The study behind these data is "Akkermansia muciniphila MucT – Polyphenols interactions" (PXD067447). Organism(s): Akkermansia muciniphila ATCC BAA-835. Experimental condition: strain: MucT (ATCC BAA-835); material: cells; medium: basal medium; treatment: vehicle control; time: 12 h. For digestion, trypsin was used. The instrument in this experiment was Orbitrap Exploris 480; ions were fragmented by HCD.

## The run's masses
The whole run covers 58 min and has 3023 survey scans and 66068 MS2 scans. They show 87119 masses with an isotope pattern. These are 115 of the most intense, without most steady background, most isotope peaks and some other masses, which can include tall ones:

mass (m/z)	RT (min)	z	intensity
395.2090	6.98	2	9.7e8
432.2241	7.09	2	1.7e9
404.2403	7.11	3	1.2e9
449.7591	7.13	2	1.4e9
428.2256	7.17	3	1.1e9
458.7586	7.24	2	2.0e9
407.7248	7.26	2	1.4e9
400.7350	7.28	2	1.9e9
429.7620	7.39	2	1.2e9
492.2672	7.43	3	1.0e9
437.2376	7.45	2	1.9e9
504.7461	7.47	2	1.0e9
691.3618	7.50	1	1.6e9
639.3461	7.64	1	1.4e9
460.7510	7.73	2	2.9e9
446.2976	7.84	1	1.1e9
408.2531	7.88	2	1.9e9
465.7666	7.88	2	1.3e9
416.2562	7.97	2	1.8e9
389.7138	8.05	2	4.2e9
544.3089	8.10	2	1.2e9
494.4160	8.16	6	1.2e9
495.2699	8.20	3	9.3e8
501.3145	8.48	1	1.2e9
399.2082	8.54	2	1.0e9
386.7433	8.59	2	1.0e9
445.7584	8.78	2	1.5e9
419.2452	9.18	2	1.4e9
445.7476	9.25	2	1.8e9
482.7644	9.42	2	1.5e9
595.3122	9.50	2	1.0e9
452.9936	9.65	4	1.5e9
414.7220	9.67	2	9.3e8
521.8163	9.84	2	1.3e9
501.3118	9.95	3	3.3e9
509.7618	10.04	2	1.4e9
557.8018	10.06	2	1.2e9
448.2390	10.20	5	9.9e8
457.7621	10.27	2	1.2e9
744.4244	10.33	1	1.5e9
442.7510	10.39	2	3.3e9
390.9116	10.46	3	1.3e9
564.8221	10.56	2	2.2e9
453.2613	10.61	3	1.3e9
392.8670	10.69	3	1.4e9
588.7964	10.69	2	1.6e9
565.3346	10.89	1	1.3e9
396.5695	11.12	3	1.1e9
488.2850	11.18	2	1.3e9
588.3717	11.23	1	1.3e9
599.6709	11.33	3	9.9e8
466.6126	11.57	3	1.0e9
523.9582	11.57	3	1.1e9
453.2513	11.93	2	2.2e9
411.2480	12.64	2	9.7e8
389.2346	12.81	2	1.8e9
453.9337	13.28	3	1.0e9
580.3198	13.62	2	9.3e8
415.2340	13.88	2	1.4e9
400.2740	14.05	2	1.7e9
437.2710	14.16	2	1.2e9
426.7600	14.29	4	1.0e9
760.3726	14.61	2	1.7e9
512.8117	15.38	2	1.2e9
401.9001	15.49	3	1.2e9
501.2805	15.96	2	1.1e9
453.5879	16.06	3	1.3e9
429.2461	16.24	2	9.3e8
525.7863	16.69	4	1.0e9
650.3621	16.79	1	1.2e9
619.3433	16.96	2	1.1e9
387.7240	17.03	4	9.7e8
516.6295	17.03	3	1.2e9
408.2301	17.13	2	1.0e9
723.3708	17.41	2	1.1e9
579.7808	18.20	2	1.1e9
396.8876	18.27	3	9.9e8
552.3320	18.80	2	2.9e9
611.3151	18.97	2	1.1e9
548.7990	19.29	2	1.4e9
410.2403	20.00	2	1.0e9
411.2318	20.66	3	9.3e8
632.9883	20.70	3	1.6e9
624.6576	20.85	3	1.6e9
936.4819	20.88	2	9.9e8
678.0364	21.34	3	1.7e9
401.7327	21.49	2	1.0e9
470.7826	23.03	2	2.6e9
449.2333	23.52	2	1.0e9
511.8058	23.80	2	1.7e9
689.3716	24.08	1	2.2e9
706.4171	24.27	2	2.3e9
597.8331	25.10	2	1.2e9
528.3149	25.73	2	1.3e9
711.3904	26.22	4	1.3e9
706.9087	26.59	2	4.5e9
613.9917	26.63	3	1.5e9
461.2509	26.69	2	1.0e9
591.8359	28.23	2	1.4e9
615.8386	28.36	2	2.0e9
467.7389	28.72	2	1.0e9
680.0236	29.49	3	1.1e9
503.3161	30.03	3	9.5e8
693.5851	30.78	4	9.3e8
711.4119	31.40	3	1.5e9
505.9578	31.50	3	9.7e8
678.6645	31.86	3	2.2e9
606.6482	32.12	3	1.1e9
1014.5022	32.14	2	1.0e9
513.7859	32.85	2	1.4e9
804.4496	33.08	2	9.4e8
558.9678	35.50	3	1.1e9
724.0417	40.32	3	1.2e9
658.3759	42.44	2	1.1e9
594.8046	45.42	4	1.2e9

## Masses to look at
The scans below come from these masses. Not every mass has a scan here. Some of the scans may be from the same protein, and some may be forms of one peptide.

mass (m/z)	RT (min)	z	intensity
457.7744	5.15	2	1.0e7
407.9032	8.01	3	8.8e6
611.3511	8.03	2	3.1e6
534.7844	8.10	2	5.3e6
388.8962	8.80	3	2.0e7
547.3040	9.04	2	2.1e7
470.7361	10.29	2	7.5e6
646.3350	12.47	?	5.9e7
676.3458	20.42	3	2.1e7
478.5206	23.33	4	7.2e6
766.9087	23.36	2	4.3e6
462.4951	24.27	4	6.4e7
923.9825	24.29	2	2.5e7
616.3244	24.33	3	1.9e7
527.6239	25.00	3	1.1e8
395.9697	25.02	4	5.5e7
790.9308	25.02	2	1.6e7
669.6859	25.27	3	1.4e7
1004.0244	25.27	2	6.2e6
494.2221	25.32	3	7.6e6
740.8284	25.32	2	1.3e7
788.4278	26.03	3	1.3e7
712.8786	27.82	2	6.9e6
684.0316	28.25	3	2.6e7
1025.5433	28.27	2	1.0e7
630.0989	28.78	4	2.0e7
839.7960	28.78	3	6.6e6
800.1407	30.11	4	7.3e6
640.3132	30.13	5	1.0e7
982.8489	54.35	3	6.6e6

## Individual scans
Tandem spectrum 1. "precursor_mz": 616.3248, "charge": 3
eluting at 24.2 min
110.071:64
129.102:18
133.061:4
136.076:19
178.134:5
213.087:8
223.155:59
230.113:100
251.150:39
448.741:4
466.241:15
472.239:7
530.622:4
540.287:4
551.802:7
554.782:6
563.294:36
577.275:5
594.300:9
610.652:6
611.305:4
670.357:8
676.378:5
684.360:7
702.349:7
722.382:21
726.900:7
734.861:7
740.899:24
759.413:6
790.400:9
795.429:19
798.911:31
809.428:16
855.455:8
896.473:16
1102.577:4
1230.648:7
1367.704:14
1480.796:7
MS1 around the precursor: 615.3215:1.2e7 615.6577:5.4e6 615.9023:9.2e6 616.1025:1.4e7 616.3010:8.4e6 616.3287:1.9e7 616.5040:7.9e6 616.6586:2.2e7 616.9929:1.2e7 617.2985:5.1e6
Ion assignments: 133.061 y1 +N, 230.113 y2 +P, 563.294 y9++, 734.861 y12++ +LDD, 798.911 y13++ +K, 855.455 y14++ +I, 251.150 b2 +HI, 722.382 b6, 676.378 b11++, 1480.796 b12 +E, 740.899 b12++, 809.428 b13++ +H, 213.087 y2-NH3, 554.782 y9-NH3++, 790.400 y13-NH3++, 223.155 a2, 610.652 prec-NH3+++, 472.239 internal KLDD, 110.071 immonium H
Potential peptides:
* HIKLDDFRVINEHPN (99%)

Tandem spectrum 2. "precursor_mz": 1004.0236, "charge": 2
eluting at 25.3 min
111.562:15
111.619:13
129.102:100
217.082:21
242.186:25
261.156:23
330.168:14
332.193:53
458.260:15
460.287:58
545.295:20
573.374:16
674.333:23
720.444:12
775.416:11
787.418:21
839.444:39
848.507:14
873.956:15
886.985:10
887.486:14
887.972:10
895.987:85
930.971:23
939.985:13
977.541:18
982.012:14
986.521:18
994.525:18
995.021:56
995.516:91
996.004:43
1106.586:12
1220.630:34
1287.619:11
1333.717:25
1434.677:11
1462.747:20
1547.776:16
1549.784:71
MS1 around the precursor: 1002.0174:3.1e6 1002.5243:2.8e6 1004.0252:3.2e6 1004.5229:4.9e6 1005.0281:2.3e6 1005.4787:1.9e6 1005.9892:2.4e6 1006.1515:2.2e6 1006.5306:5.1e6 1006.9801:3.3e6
Ion assignments: 261.156 y2 +NK, 332.193 y3 +A, 460.287 y4 +K, 573.374 y5 +I, 720.444 y6 +F, 848.507 y7 +Q, 977.541 y8 +E, 1106.586 y9 +E, 1220.630 y10 +N, 1333.717 y11 +L, 1462.747 y12 +E, 1549.784 y13 +S, 839.444 y14++ +K, 895.987 y15++ +L, 217.082 b2 +TD, 330.168 b3 +L, 458.260 b4 +K, 545.295 b5 +S, 674.333 b6 +E, 787.418 b7 +L, 1287.619 b11, 1434.677 b12 +F, 1547.776 b13 +I, 873.956 b15++ +KA, 930.971 b16++ +N, 129.102 y1-H2O, 886.985 y15-H2O++, 887.486 y15-NH3++, 995.021 prec-H2O++, 995.516 prec-NH3++, 242.186 internal LK
Potential peptides:
* TDLKSELNEEQFIKANK (99%)

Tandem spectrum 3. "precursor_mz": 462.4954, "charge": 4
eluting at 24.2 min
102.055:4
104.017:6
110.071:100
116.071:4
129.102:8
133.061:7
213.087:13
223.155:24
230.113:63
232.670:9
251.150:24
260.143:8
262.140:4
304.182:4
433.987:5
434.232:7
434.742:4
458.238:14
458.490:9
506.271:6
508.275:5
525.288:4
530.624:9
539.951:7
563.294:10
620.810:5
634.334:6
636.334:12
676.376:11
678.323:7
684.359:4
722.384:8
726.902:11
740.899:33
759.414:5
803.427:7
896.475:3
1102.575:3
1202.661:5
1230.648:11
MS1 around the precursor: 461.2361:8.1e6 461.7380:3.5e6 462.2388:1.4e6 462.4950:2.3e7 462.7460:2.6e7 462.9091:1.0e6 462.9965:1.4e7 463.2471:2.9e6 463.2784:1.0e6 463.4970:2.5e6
The same neutral mass as scan 1, in a different charge state and at about the same time. The peaks in common include scan 1's b2, b6, b11++, b12++, y1, y2 and y9++.
Ion assignments: 133.061 y1 +N, 230.113 y2 +P, 563.294 y9++, 620.810 y10++ +D, 678.323 y11++ +D, 251.150 b2 +HI, 304.182 b5++ +KLD, 722.384 b6 +D, 676.376 b11++, 740.899 b12++ +E, 539.951 b13+++ +H, 213.087 y2-NH3, 223.155 a2, 458.238 prec-NH3++++, 102.055 immonium E, 110.071 immonium H, 458.490 prec-NH3++++ iso1
Potential peptides:
* HIKLDDFRVINEHPN (99%)

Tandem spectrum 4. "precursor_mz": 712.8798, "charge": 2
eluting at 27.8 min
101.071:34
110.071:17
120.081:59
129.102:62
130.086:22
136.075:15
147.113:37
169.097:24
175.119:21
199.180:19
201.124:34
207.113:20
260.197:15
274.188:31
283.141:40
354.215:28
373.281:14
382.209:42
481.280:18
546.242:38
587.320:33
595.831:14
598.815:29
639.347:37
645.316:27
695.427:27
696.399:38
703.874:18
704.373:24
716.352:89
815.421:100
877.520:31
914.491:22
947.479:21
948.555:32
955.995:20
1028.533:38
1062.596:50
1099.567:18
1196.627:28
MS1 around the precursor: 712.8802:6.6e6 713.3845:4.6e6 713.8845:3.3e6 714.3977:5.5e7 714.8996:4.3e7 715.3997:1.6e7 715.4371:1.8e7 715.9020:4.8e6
Ion assignments: 147.113 y1 +K, 260.197 y2 +L, 373.281 y3 +L, 877.520 y7, 948.555 y8 +A, 1062.596 y9 +N, 595.831 y10++ +Q, 639.347 y11++ +S, 129.102 y1-H2O, 130.086 y1-NH3, 587.320 y10-NH3++, 207.113 a2, 703.874 prec-H2O++, 704.373 prec-NH3++, 101.071 immonium Q, 120.081 immonium F
Potential peptides:
* FSQNANFKDLLK (99%)

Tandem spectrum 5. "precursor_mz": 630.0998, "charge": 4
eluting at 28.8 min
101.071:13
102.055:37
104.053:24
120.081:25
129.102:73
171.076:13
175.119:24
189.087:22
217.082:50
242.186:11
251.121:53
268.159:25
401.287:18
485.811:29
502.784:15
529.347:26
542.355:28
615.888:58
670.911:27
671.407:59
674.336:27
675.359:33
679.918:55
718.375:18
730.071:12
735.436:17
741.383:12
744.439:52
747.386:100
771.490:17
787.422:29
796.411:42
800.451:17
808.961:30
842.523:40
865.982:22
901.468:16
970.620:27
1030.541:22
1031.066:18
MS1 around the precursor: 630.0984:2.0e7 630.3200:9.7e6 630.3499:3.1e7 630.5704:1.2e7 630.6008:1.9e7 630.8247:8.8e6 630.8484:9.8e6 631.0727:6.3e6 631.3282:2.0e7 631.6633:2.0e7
Against scan 2, this peptide measures about 510.34 Da heavier. The peaks in common include that scan's b2, b6 and b7. Moved by the same mass: scan 2's y2 to 771.490 (y6 here), y3 to 842.523 (y7 here), y4 to 970.620 (y8 here).
Ion assignments: 175.119 y1 +R, 401.287 y3 +LL, 529.347 y4 +Q, 771.490 y6 +NK, 842.523 y7 +A, 970.620 y8 +K, 485.811 y8++, 542.355 y9++ +I, 615.888 y10++ +F, 679.918 y11++ +Q, 744.439 y12++ +E, 808.961 y13++ +E, 865.982 y14++ +N, 730.071 y18+++, 217.082 b2 +TD, 674.336 b6, 787.422 b7 +L, 901.468 b8 +N, 671.407 y11-NH3++, 735.436 y12-H2O++, 800.451 y13-NH3++, 189.087 a2, 242.186 internal LK, 101.071 immonium Q, 102.055 immonium E, 120.081 immonium F
Potential peptides:
* TDLKSELNEEQFIKANKQLLR (99%)

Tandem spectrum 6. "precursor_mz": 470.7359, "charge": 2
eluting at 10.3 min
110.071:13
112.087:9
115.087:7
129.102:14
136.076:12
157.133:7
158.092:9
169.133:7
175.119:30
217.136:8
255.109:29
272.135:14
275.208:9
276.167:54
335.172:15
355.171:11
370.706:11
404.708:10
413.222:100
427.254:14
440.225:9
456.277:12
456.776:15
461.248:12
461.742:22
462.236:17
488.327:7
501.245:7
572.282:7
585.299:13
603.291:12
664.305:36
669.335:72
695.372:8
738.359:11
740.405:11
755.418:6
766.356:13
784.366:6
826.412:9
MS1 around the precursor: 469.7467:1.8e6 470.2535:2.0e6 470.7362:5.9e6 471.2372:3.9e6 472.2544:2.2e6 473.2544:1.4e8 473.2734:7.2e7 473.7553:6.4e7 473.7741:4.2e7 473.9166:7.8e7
Ion assignments: 175.119 y1 +R, 501.245 y3 +YY, 572.282 y4 +A, 669.335 y5 +P, 335.172 y5++, 413.222 y6++ +R, 272.135 b2 +DR, 440.225 b4 +PA, 603.291 b5 +Y, 766.356 b6 +Y, 158.092 y1-NH3, 404.708 y6-NH3++, 255.109 b2-NH3, 738.359 a6, 112.087 immonium R-NH3, 136.076 immonium Y
Potential peptides:
* DRPAYYR (99%)

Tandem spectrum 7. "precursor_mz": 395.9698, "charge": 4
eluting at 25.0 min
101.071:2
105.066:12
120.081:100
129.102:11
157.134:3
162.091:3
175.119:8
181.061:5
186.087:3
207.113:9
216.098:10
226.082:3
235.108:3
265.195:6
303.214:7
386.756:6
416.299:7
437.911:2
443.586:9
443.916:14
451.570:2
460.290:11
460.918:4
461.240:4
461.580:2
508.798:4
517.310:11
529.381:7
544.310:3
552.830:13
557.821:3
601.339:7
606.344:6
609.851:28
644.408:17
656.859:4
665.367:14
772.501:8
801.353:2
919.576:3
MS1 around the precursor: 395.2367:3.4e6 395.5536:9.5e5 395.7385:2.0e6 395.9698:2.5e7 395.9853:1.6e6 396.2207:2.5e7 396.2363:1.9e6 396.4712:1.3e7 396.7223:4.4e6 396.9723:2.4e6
Compared with scan 4, this peptide measures about 156.11 Da heavier. Shifted by that mass: that scan's y1 to 303.214 (y2 here), y2 to 416.299 (y3 here), y3 to 529.381 (y4 here).
Ion assignments: 175.119 y1 +R, 303.214 y2 +K, 416.299 y3 +L, 529.381 y4 +L, 265.195 y4++, 644.408 y5 +D, 772.501 y6 +K, 386.756 y6++, 919.576 y7 +F, 460.290 y7++, 517.310 y8++ +N, 552.830 y9++ +A, 609.851 y10++ +N, 235.108 b2 +FS, 508.798 y8-NH3++, 601.339 y10-NH3++, 665.367 y11-NH3++, 207.113 a2, 186.087 internal NA, 216.098 internal SQ, 101.071 immonium Q, 120.081 immonium F
Potential peptides:
* FSQNANFKDLLKR (99%)

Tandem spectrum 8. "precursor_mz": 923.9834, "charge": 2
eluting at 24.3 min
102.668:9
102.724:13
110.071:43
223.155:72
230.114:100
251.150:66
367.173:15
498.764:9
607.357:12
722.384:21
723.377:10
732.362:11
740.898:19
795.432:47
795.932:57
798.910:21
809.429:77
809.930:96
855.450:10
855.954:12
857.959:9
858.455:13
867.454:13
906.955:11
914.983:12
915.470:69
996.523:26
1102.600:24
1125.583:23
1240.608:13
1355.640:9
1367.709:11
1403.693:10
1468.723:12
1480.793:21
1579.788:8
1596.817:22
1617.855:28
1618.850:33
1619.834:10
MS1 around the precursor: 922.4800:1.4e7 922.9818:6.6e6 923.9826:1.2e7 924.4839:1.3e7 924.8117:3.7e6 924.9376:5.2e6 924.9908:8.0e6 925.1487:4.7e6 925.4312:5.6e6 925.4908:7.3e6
Same neutral mass as scan 3, in a different charge state and at about the same time. Shared peaks include scan 3's b2, b6, b12++ and y2.
Ion assignments: 230.114 y2 +PN, 367.173 y3 +H, 1125.583 y9, 1240.608 y10 +D, 1355.640 y11 +D, 1468.723 y12 +L, 1596.817 y13 +K, 798.910 y13++, 855.450 y14++ +I, 251.150 b2 +HI, 607.357 b5 +KLD, 722.384 b6 +D, 1480.793 b12, 740.898 b12++, 1617.855 b13 +H, 809.429 b13++, 857.959 b14++ +P, 1579.788 y13-NH3, 223.155 a2, 914.983 prec-H2O++, 915.470 prec-NH3++, 110.071 immonium H, 809.930 b13++ iso1, 855.954 y14++ iso1, 858.455 b14++ iso1, 1618.850 b13 iso1
Potential peptides:
* HIKLDDFRVINEHPN (99%)

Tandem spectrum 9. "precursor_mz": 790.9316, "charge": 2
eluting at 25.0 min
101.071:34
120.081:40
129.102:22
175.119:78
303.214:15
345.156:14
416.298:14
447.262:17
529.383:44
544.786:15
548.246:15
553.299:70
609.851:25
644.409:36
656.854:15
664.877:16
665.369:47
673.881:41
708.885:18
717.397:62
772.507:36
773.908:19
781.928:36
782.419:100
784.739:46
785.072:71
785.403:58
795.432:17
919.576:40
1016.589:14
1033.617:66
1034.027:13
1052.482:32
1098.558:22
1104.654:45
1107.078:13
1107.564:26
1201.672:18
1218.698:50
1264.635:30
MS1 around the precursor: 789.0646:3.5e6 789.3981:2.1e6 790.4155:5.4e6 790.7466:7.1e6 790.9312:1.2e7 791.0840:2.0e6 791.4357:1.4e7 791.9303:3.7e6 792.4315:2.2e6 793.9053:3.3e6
Same neutral mass as scan 7, at another charge and at about the same time. Shared peaks include that scan's y1, y2, y3, y4, y5, y6, y7 and y10++.
Ion assignments: 175.119 y1 +R, 303.214 y2 +K, 416.298 y3 +L, 529.383 y4 +L, 644.409 y5 +D, 772.507 y6 +K, 919.576 y7 +F, 1033.617 y8 +N, 1104.654 y9 +A, 1218.698 y10 +N, 609.851 y10++, 673.881 y11++ +Q, 717.397 y12++ +S, 548.246 b5, 1052.482 b9, 1016.589 y8-NH3, 1201.672 y10-NH3, 664.877 y11-H2O++, 665.369 y11-NH3++, 708.885 y12-NH3++, 345.156 b3-H2O, 781.928 prec-H2O++, 782.419 prec-NH3++, 101.071 immonium Q, 120.081 immonium F
Potential peptides:
* FSQNANFKDLLKR (99%)

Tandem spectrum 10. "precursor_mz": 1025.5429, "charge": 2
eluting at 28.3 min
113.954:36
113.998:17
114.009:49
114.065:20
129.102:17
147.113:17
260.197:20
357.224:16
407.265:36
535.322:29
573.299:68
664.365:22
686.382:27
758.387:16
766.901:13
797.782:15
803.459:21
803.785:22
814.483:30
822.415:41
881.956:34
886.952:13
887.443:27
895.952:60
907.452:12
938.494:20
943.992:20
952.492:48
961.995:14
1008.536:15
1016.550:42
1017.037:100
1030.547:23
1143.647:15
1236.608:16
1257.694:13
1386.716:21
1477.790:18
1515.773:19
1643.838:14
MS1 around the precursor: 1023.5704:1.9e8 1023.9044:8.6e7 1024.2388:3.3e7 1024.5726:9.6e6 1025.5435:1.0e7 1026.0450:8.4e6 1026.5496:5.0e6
Ion assignments: 147.113 y1 +K, 260.197 y2 +I, 407.265 y3 +F, 535.322 y4 +Q, 664.365 y5 +E, 907.452 y7 +NE, 1236.608 y10 +SEL, 1477.790 y12 +LK, 357.224 b3 +SLR, 573.299 b5 +TD, 686.382 b6 +L, 814.483 b7 +K, 1030.547 b9 +SE, 1143.647 b10 +L, 1257.694 b11 +N, 1386.716 b12 +E, 1515.773 b13 +E, 758.387 b13++, 1643.838 b14 +Q, 822.415 b14++, 895.952 b15++ +F, 952.492 b16++ +I, 129.102 y1-H2O, 886.952 b15-H2O++, 887.443 b15-NH3++, 943.992 b16-NH3++, 1016.550 prec-H2O++, 1017.037 prec-NH3++
Potential peptides:
* SLRTDLKSELNEEQFIK (99%)

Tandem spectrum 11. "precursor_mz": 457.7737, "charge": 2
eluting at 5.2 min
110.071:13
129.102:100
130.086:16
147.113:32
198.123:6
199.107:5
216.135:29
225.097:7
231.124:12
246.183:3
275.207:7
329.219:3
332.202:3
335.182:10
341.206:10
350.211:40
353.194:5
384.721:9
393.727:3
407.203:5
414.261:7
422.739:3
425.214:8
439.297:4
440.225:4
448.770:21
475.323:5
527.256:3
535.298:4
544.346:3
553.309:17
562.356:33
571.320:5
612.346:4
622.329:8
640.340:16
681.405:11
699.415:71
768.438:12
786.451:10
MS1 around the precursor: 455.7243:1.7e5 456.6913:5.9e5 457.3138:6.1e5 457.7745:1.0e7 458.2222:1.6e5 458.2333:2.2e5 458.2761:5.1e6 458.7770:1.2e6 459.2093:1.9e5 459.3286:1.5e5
Ion assignments: nothing assigned
Potential peptides: not identified

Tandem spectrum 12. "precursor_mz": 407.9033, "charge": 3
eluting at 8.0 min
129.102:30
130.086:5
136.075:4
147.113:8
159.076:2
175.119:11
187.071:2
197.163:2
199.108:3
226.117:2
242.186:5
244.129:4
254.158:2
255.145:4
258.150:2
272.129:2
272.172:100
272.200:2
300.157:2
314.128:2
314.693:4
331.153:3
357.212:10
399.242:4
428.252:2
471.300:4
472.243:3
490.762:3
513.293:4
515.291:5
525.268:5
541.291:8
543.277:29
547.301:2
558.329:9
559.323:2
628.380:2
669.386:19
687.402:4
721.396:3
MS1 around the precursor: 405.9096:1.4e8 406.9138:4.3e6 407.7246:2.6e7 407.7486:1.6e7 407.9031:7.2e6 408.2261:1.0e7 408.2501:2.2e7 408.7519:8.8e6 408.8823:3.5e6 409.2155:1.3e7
Ion assignments: 175.119 y1 +R, 272.172 y2 +P, 471.300 y4 +AK, 558.329 y5 +S, 721.396 y6 +Y, 490.762 y9++ +GTT, 547.301 y10++ +I, 242.186 b2 +KI, 254.158 y2-H2O, 255.145 y2-NH3, 515.291 b10-H2O++, 159.076 internal GT, 136.075 immonium Y
Potential peptides:
* KIGTTYSAKPR (99%)

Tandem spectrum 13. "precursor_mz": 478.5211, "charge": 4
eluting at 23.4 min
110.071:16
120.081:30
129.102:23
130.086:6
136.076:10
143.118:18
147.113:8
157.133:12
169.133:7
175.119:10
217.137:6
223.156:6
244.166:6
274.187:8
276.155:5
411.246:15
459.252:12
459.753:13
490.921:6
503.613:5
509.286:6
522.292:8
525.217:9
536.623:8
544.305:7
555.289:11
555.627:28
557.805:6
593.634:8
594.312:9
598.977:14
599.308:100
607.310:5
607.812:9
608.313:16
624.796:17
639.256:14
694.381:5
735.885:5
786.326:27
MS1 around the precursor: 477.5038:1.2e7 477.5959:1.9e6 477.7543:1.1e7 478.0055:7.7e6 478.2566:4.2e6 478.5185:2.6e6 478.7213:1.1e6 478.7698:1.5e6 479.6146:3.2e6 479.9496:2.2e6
Ion assignments: 147.113 y1 +K, 276.155 y2 +E, 522.292 y4 +FV, 557.805 b9++, 129.102 y1-H2O, 130.086 y1-NH3, 223.156 a2, 110.071 immonium H, 120.081 immonium F, 136.076 immonium Y
Potential peptides:
* HLKLRDTYSKFFVEK (90%)

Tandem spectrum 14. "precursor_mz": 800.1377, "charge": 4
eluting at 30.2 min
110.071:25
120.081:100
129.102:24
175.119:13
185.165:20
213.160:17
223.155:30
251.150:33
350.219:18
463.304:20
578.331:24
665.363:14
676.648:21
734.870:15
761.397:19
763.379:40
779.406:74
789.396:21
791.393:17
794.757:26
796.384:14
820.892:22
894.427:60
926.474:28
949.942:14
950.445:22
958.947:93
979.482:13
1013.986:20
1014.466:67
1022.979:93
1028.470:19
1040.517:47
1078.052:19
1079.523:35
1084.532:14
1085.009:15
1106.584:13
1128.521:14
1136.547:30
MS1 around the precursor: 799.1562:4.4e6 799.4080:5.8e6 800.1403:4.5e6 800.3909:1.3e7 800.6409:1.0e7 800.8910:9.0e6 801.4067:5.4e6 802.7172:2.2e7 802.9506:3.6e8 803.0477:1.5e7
Ion assignments: 175.119 y1 +R, 789.396 y6, 763.379 y12++, 820.892 y13++ +D, 894.427 y14++ +F, 958.947 y15++ +E, 1022.979 y16++ +Q, 1079.523 y17++ +I, 1136.547 y18++ +N, 251.150 b2 +HI, 350.219 b3 +V, 463.304 b4 +I, 578.331 b5 +D, 665.363 b6 +S, 779.406 b7 +N, 926.474 b8 +F, 1040.517 b9 +N, 1014.466 y16-NH3++, 761.397 b7-H2O, 949.942 b16-NH3++, 223.155 a2, 185.165 internal IV-CO, 213.160 internal IV, 110.071 immonium H, 120.081 immonium F, 950.445 b16-NH3++ iso1
Potential peptides:
* HIVIDSNFNIQEFDNELHKDNNETRR (99%)

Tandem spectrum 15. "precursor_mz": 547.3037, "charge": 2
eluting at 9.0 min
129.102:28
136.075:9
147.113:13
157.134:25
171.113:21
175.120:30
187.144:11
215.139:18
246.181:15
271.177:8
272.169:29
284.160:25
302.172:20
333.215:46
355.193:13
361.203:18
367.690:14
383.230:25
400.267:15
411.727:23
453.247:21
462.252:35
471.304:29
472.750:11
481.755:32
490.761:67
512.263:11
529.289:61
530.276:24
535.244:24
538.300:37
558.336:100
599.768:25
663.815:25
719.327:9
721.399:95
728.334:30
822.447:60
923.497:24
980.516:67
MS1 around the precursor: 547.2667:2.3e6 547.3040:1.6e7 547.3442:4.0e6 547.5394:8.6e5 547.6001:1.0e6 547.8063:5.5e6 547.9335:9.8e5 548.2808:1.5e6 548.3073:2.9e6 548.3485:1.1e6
Against scan 12, this peptide measures about 128.10 Da lighter. Recurring here: scan 12's y1, y2, y4, y5, y6 and y9++.
Ion assignments: 175.120 y1 +R, 272.169 y2 +P, 400.267 y3 +K, 471.304 y4 +A, 558.336 y5 +S, 721.399 y6 +Y, 361.203 y6++, 923.497 y8 +TT, 462.252 y8++, 980.516 y9 +G, 490.761 y9++, 171.113 b2 +IG, 411.727 b8++, 453.247 y8-H2O++, 481.755 y9-H2O++, 355.193 b4-H2O, 538.300 prec-H2O++, 136.075 immonium Y
Potential peptides:
* IGTTYSAKPR (99%)

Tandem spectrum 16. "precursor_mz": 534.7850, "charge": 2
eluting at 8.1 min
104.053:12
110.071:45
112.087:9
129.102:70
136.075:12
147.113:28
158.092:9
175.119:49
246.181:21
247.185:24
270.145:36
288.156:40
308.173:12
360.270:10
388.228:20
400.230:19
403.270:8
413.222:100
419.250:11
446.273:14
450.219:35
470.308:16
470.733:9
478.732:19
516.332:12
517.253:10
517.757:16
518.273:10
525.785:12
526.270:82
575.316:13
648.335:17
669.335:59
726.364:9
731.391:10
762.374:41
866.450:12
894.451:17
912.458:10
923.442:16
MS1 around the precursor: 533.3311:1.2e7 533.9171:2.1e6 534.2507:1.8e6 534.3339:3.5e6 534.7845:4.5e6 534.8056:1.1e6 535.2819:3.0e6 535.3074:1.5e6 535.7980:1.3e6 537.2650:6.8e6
Relative to scan 6, the neutral mass is about 128.10 Da heavier. The peaks in common include scan 6's y1, y5 and y6++. Moved by the same mass: that scan's b2 to 400.230 (b3 here), b6 to 894.451 (b7 here).
Ion assignments: 175.119 y1 +R, 669.335 y5, 413.222 y6++ +R, 470.733 y7++ +D, 400.230 b3 +KDR, 894.451 b7, 158.092 y1-NH3, 923.442 y7-NH3, 866.450 a7, 526.270 prec-NH3++, 112.087 immonium R-NH3, 136.075 immonium Y
Potential peptides:
* KDRPAYYR (99%)

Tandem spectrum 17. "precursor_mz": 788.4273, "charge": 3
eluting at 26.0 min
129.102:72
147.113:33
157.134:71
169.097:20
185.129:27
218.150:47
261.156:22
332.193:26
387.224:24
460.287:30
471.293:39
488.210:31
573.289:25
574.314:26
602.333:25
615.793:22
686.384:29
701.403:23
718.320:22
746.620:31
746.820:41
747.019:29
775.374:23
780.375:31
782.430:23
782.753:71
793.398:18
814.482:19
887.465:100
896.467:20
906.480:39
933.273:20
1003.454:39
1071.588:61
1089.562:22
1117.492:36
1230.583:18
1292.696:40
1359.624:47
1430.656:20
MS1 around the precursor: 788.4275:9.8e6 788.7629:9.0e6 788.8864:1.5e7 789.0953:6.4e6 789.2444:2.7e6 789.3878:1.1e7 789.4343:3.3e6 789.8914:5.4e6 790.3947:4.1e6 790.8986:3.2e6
Relative to scan 10, the neutral mass is about 313.19 Da heavier. Shared peaks include that scan's b6, b7 and y1.
Ion assignments: 147.113 y1 +K, 261.156 y2 +N, 332.193 y3 +A, 460.287 y4 +K, 686.384 b6, 814.482 b7 +K, 129.102 y1-H2O, 1089.562 y9-NH3, 887.465 y15-NH3++, 782.753 prec-NH3+++
Potential peptides:
* SLRTDLKSELNEEQFIKANK (90%)
Likely interfering peptide: RDTDVMGLDNLEAK, 2+, precursor 788.89. Ions: 218.150 y2, 488.210 b4, 718.320 b6, 1003.454 b9, 1117.492 b10, 1230.583 b11, 1359.624 b12, 1430.656 b13

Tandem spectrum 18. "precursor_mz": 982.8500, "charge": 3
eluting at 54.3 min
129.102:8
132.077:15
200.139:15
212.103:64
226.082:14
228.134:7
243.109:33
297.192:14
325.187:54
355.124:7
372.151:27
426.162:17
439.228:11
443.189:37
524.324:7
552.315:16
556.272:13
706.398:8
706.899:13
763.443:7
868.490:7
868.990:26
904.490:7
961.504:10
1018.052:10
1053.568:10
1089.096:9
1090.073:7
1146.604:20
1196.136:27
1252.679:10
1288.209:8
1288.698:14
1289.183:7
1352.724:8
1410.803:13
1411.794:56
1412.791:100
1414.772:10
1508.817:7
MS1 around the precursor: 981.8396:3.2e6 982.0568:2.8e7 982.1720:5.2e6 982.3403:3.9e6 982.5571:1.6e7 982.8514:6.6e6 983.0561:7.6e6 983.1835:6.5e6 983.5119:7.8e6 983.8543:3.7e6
Ion assignments: 1508.817 y13, 904.490 y16++ +GLE, 961.504 y17++ +N, 1018.052 y18++ +L, 1053.568 y19++ +A, 1089.096 y20++ +A, 1146.604 y21++ +D, 1196.136 y22++ +V, 1252.679 y23++ +I, 1288.209 y24++ +A, 1352.724 y25++ +E, 243.109 b2 +NQ, 372.151 b3 +E, 443.189 b4 +A, 556.272 b5 +I, 129.102 y1-H2O, 226.082 b2-NH3, 355.124 b3-NH3, 426.162 b4-NH3
Potential peptides:
* NQEAIVDAALNGLEATDNFKLMQSLIK (90%)

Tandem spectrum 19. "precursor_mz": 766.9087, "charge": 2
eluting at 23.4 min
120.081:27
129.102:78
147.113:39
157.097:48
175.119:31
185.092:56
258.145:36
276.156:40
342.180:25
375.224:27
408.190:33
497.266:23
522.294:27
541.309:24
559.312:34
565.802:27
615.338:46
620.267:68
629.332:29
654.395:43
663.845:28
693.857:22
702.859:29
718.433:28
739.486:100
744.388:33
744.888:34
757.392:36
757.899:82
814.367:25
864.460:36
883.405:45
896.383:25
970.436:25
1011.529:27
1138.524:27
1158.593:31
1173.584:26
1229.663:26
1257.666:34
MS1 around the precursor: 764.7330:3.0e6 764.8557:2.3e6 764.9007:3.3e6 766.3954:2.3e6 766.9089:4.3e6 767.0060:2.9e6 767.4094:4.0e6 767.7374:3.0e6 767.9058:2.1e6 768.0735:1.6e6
Against scan 13, this peptide measures about 378.25 Da lighter. Shared peaks include that scan's y1, y2 and y4.
Ion assignments: 147.113 y1 +K, 276.156 y2 +E, 375.224 y3 +V, 522.294 y4 +F, 864.460 b7, 1011.529 b8 +F, 1158.593 b9 +F, 1257.666 b10 +V, 629.332 b10++, 693.857 b11++ +E, 129.102 y1-H2O, 258.145 y2-H2O, 565.802 y9-H2O++, 497.266 b8-H2O++, 1229.663 a10, 757.899 prec-H2O++, 120.081 immonium F
Potential peptides:
* LRDTYSKFFVEK (90%)

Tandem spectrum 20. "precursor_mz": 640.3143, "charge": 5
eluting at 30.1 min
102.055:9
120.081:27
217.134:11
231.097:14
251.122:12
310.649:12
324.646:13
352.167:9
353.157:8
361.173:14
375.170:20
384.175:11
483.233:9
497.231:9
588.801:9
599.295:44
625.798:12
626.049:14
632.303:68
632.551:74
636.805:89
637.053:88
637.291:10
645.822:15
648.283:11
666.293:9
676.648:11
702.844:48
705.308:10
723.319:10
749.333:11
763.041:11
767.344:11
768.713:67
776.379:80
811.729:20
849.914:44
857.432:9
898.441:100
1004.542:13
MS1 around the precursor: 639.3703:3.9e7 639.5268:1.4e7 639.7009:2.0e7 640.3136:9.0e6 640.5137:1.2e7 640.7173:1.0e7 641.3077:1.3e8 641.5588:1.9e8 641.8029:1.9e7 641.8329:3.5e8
Ion assignments: 102.055 immonium E, 120.081 immonium F
Potential peptides:
* HIVIDSNFNIQEFDNELHKDNNETRR (60%)

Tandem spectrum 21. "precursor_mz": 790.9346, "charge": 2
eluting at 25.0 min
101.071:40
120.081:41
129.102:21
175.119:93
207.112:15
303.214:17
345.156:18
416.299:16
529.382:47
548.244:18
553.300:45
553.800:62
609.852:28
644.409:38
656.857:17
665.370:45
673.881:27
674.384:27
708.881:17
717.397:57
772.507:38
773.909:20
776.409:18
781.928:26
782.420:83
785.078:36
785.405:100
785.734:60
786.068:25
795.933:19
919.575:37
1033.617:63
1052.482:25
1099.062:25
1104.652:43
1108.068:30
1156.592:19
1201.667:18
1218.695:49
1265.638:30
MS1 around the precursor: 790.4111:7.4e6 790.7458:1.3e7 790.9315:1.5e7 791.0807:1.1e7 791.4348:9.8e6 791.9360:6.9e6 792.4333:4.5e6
The same neutral mass as scan 7, in a different charge state and at about the same time. Recurring here: that scan's y1, y2, y3, y4, y5, y6, y7 and y10++.
Ion assignments: 175.119 y1 +R, 303.214 y2 +K, 416.299 y3 +L, 529.382 y4 +L, 644.409 y5 +D, 772.507 y6 +K, 919.575 y7 +F, 1033.617 y8 +N, 1104.652 y9 +A, 1218.695 y10 +N, 609.852 y10++, 673.881 y11++ +Q, 717.397 y12++ +S, 548.244 b5, 1052.482 b9, 1201.667 y10-NH3, 665.370 y11-NH3++, 708.881 y12-NH3++, 345.156 b3-H2O, 207.112 a2, 781.928 prec-H2O++, 782.420 prec-NH3++, 101.071 immonium Q, 120.081 immonium F, 674.384 y11++ iso1
Potential peptides:
* FSQNANFKDLLKR (99%)

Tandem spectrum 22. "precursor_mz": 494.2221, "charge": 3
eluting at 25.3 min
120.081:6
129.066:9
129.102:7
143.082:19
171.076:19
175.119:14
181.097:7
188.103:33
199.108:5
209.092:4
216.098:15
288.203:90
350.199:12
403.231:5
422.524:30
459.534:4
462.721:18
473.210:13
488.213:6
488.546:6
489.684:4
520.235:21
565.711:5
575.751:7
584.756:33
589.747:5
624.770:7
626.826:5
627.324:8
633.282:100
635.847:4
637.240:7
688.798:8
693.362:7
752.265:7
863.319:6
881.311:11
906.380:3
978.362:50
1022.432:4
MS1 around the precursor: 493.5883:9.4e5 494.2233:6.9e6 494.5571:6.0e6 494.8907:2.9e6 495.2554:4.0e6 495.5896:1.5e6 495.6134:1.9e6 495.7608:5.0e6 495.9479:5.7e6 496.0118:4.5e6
Ion assignments: 175.119 y1 +R, 288.203 y2 +L, 403.231 y3 +D, 462.721 y7++, 520.235 y8++ +D, 584.756 y9++ +E, 633.282 y10++ +P, 422.524 y10+++, 216.098 b2 +NT, 1022.432 y8-NH3, 575.751 y9-H2O++, 624.770 y10-NH3++, 188.103 a2, 488.213 prec-H2O+++, 488.546 prec-NH3+++, 181.097 internal TP-H2O, 199.108 internal TP, 120.081 immonium F
Potential peptides:
* NTPEDCFRDDLR (99%)

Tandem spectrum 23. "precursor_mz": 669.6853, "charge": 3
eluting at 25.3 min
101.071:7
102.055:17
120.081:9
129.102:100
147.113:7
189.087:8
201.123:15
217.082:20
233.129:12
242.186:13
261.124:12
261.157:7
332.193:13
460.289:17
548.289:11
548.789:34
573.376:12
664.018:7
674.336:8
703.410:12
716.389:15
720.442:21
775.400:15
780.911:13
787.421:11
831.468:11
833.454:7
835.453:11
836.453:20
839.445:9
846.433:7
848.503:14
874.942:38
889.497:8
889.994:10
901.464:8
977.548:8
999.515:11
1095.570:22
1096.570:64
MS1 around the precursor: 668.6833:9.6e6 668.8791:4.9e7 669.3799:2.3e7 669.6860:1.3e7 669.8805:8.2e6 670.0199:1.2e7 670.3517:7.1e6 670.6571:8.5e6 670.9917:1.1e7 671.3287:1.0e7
The same neutral mass as scan 2, at another charge and at about the same time. The peaks in common include scan 2's y2, y3, y4, y5, y6, y7, y8 and y14++.
Ion assignments: 147.113 y1 +K, 261.157 y2 +N, 332.193 y3 +A, 460.289 y4 +K, 573.376 y5 +I, 720.442 y6 +F, 848.503 y7 +Q, 977.548 y8 +E, 775.400 y13++, 839.445 y14++ +K, 217.082 b2 +TD, 674.336 b6, 787.421 b7 +L, 901.464 b8 +N, 129.102 y1-H2O, 703.410 y6-NH3, 831.468 y7-NH3, 189.087 a2, 101.071 immonium Q, 102.055 immonium E, 120.081 immonium F
Potential peptides:
* TDLKSELNEEQFIKANK (99%)

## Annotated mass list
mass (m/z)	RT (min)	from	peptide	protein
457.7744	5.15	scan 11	unknown	-
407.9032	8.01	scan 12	KIGTTYSAKPR	Uncharacterized protein (B2UMW0)
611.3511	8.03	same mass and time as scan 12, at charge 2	KIGTTYSAKPR	Uncharacterized protein (B2UMW0)
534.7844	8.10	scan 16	KDRPAYYR	Uncharacterized protein (B2UMW0)
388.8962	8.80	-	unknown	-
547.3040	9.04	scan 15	IGTTYSAKPR	Uncharacterized protein (B2UMW0)
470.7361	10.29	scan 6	DRPAYYR	Uncharacterized protein (B2UMW0)
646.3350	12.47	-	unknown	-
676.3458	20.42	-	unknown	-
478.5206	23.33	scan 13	HLKLRDTYSKFFVEK	Uncharacterized protein (B2UMW0)
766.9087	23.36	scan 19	LRDTYSKFFVEK	Uncharacterized protein (B2UMW0)
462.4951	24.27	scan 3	HIKLDDFRVINEHPN	Uncharacterized protein (B2UMW0)
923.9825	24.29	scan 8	HIKLDDFRVINEHPN	Uncharacterized protein (B2UMW0)
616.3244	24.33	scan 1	HIKLDDFRVINEHPN	Uncharacterized protein (B2UMW0)
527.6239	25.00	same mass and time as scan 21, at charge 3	FSQNANFKDLLKR	Uncharacterized protein (B2UMW0)
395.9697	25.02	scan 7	FSQNANFKDLLKR	Uncharacterized protein (B2UMW0)
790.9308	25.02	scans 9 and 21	FSQNANFKDLLKR	Uncharacterized protein (B2UMW0)
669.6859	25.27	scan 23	TDLKSELNEEQFIKANK	Uncharacterized protein (B2UMW0)
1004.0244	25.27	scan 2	TDLKSELNEEQFIKANK	Uncharacterized protein (B2UMW0)
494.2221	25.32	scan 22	NTPEDCFRDDLR	Uncharacterized protein (B2UMW0)
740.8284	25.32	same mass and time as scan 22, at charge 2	NTPEDCFRDDLR	Uncharacterized protein (B2UMW0)
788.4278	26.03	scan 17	SLRTDLKSELNEEQFIKANK	Uncharacterized protein (B2UMW0)
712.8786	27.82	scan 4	FSQNANFKDLLK	Uncharacterized protein (B2UMW0)
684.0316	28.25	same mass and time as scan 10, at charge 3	SLRTDLKSELNEEQFIK	Uncharacterized protein (B2UMW0)
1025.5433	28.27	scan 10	SLRTDLKSELNEEQFIK	Uncharacterized protein (B2UMW0)
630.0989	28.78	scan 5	TDLKSELNEEQFIKANKQLLR	Uncharacterized protein (B2UMW0)
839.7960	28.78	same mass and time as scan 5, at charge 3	TDLKSELNEEQFIKANKQLLR	Uncharacterized protein (B2UMW0)
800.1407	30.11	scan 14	HIVIDSNFNIQEFDNELHKDNNETRR	Uncharacterized protein (B2UMW0)
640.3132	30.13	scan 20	HIVIDSNFNIQEFDNELHKDNNETRR (uncertain)	Uncharacterized protein (B2UMW0), if the peptide is right
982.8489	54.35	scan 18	NQEAIVDAALNGLEATDNFKLMQSLIK	Uncharacterized protein (B2UMW0)

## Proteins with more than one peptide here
- Scans 1, 2, 3, 4, 5, 6, 7, 8, 9, 10, 12, 13, 14, 15, 16, 17, 18, 19, 21, 22 and 23: 16 peptides of Uncharacterized protein (Amuc_0326, B2UMW0). These scans cover residues 5-44, 90-115, 178-192, 197-232, 286-296 and 349-371 of its 371 residues. Scan 20 may belong here too.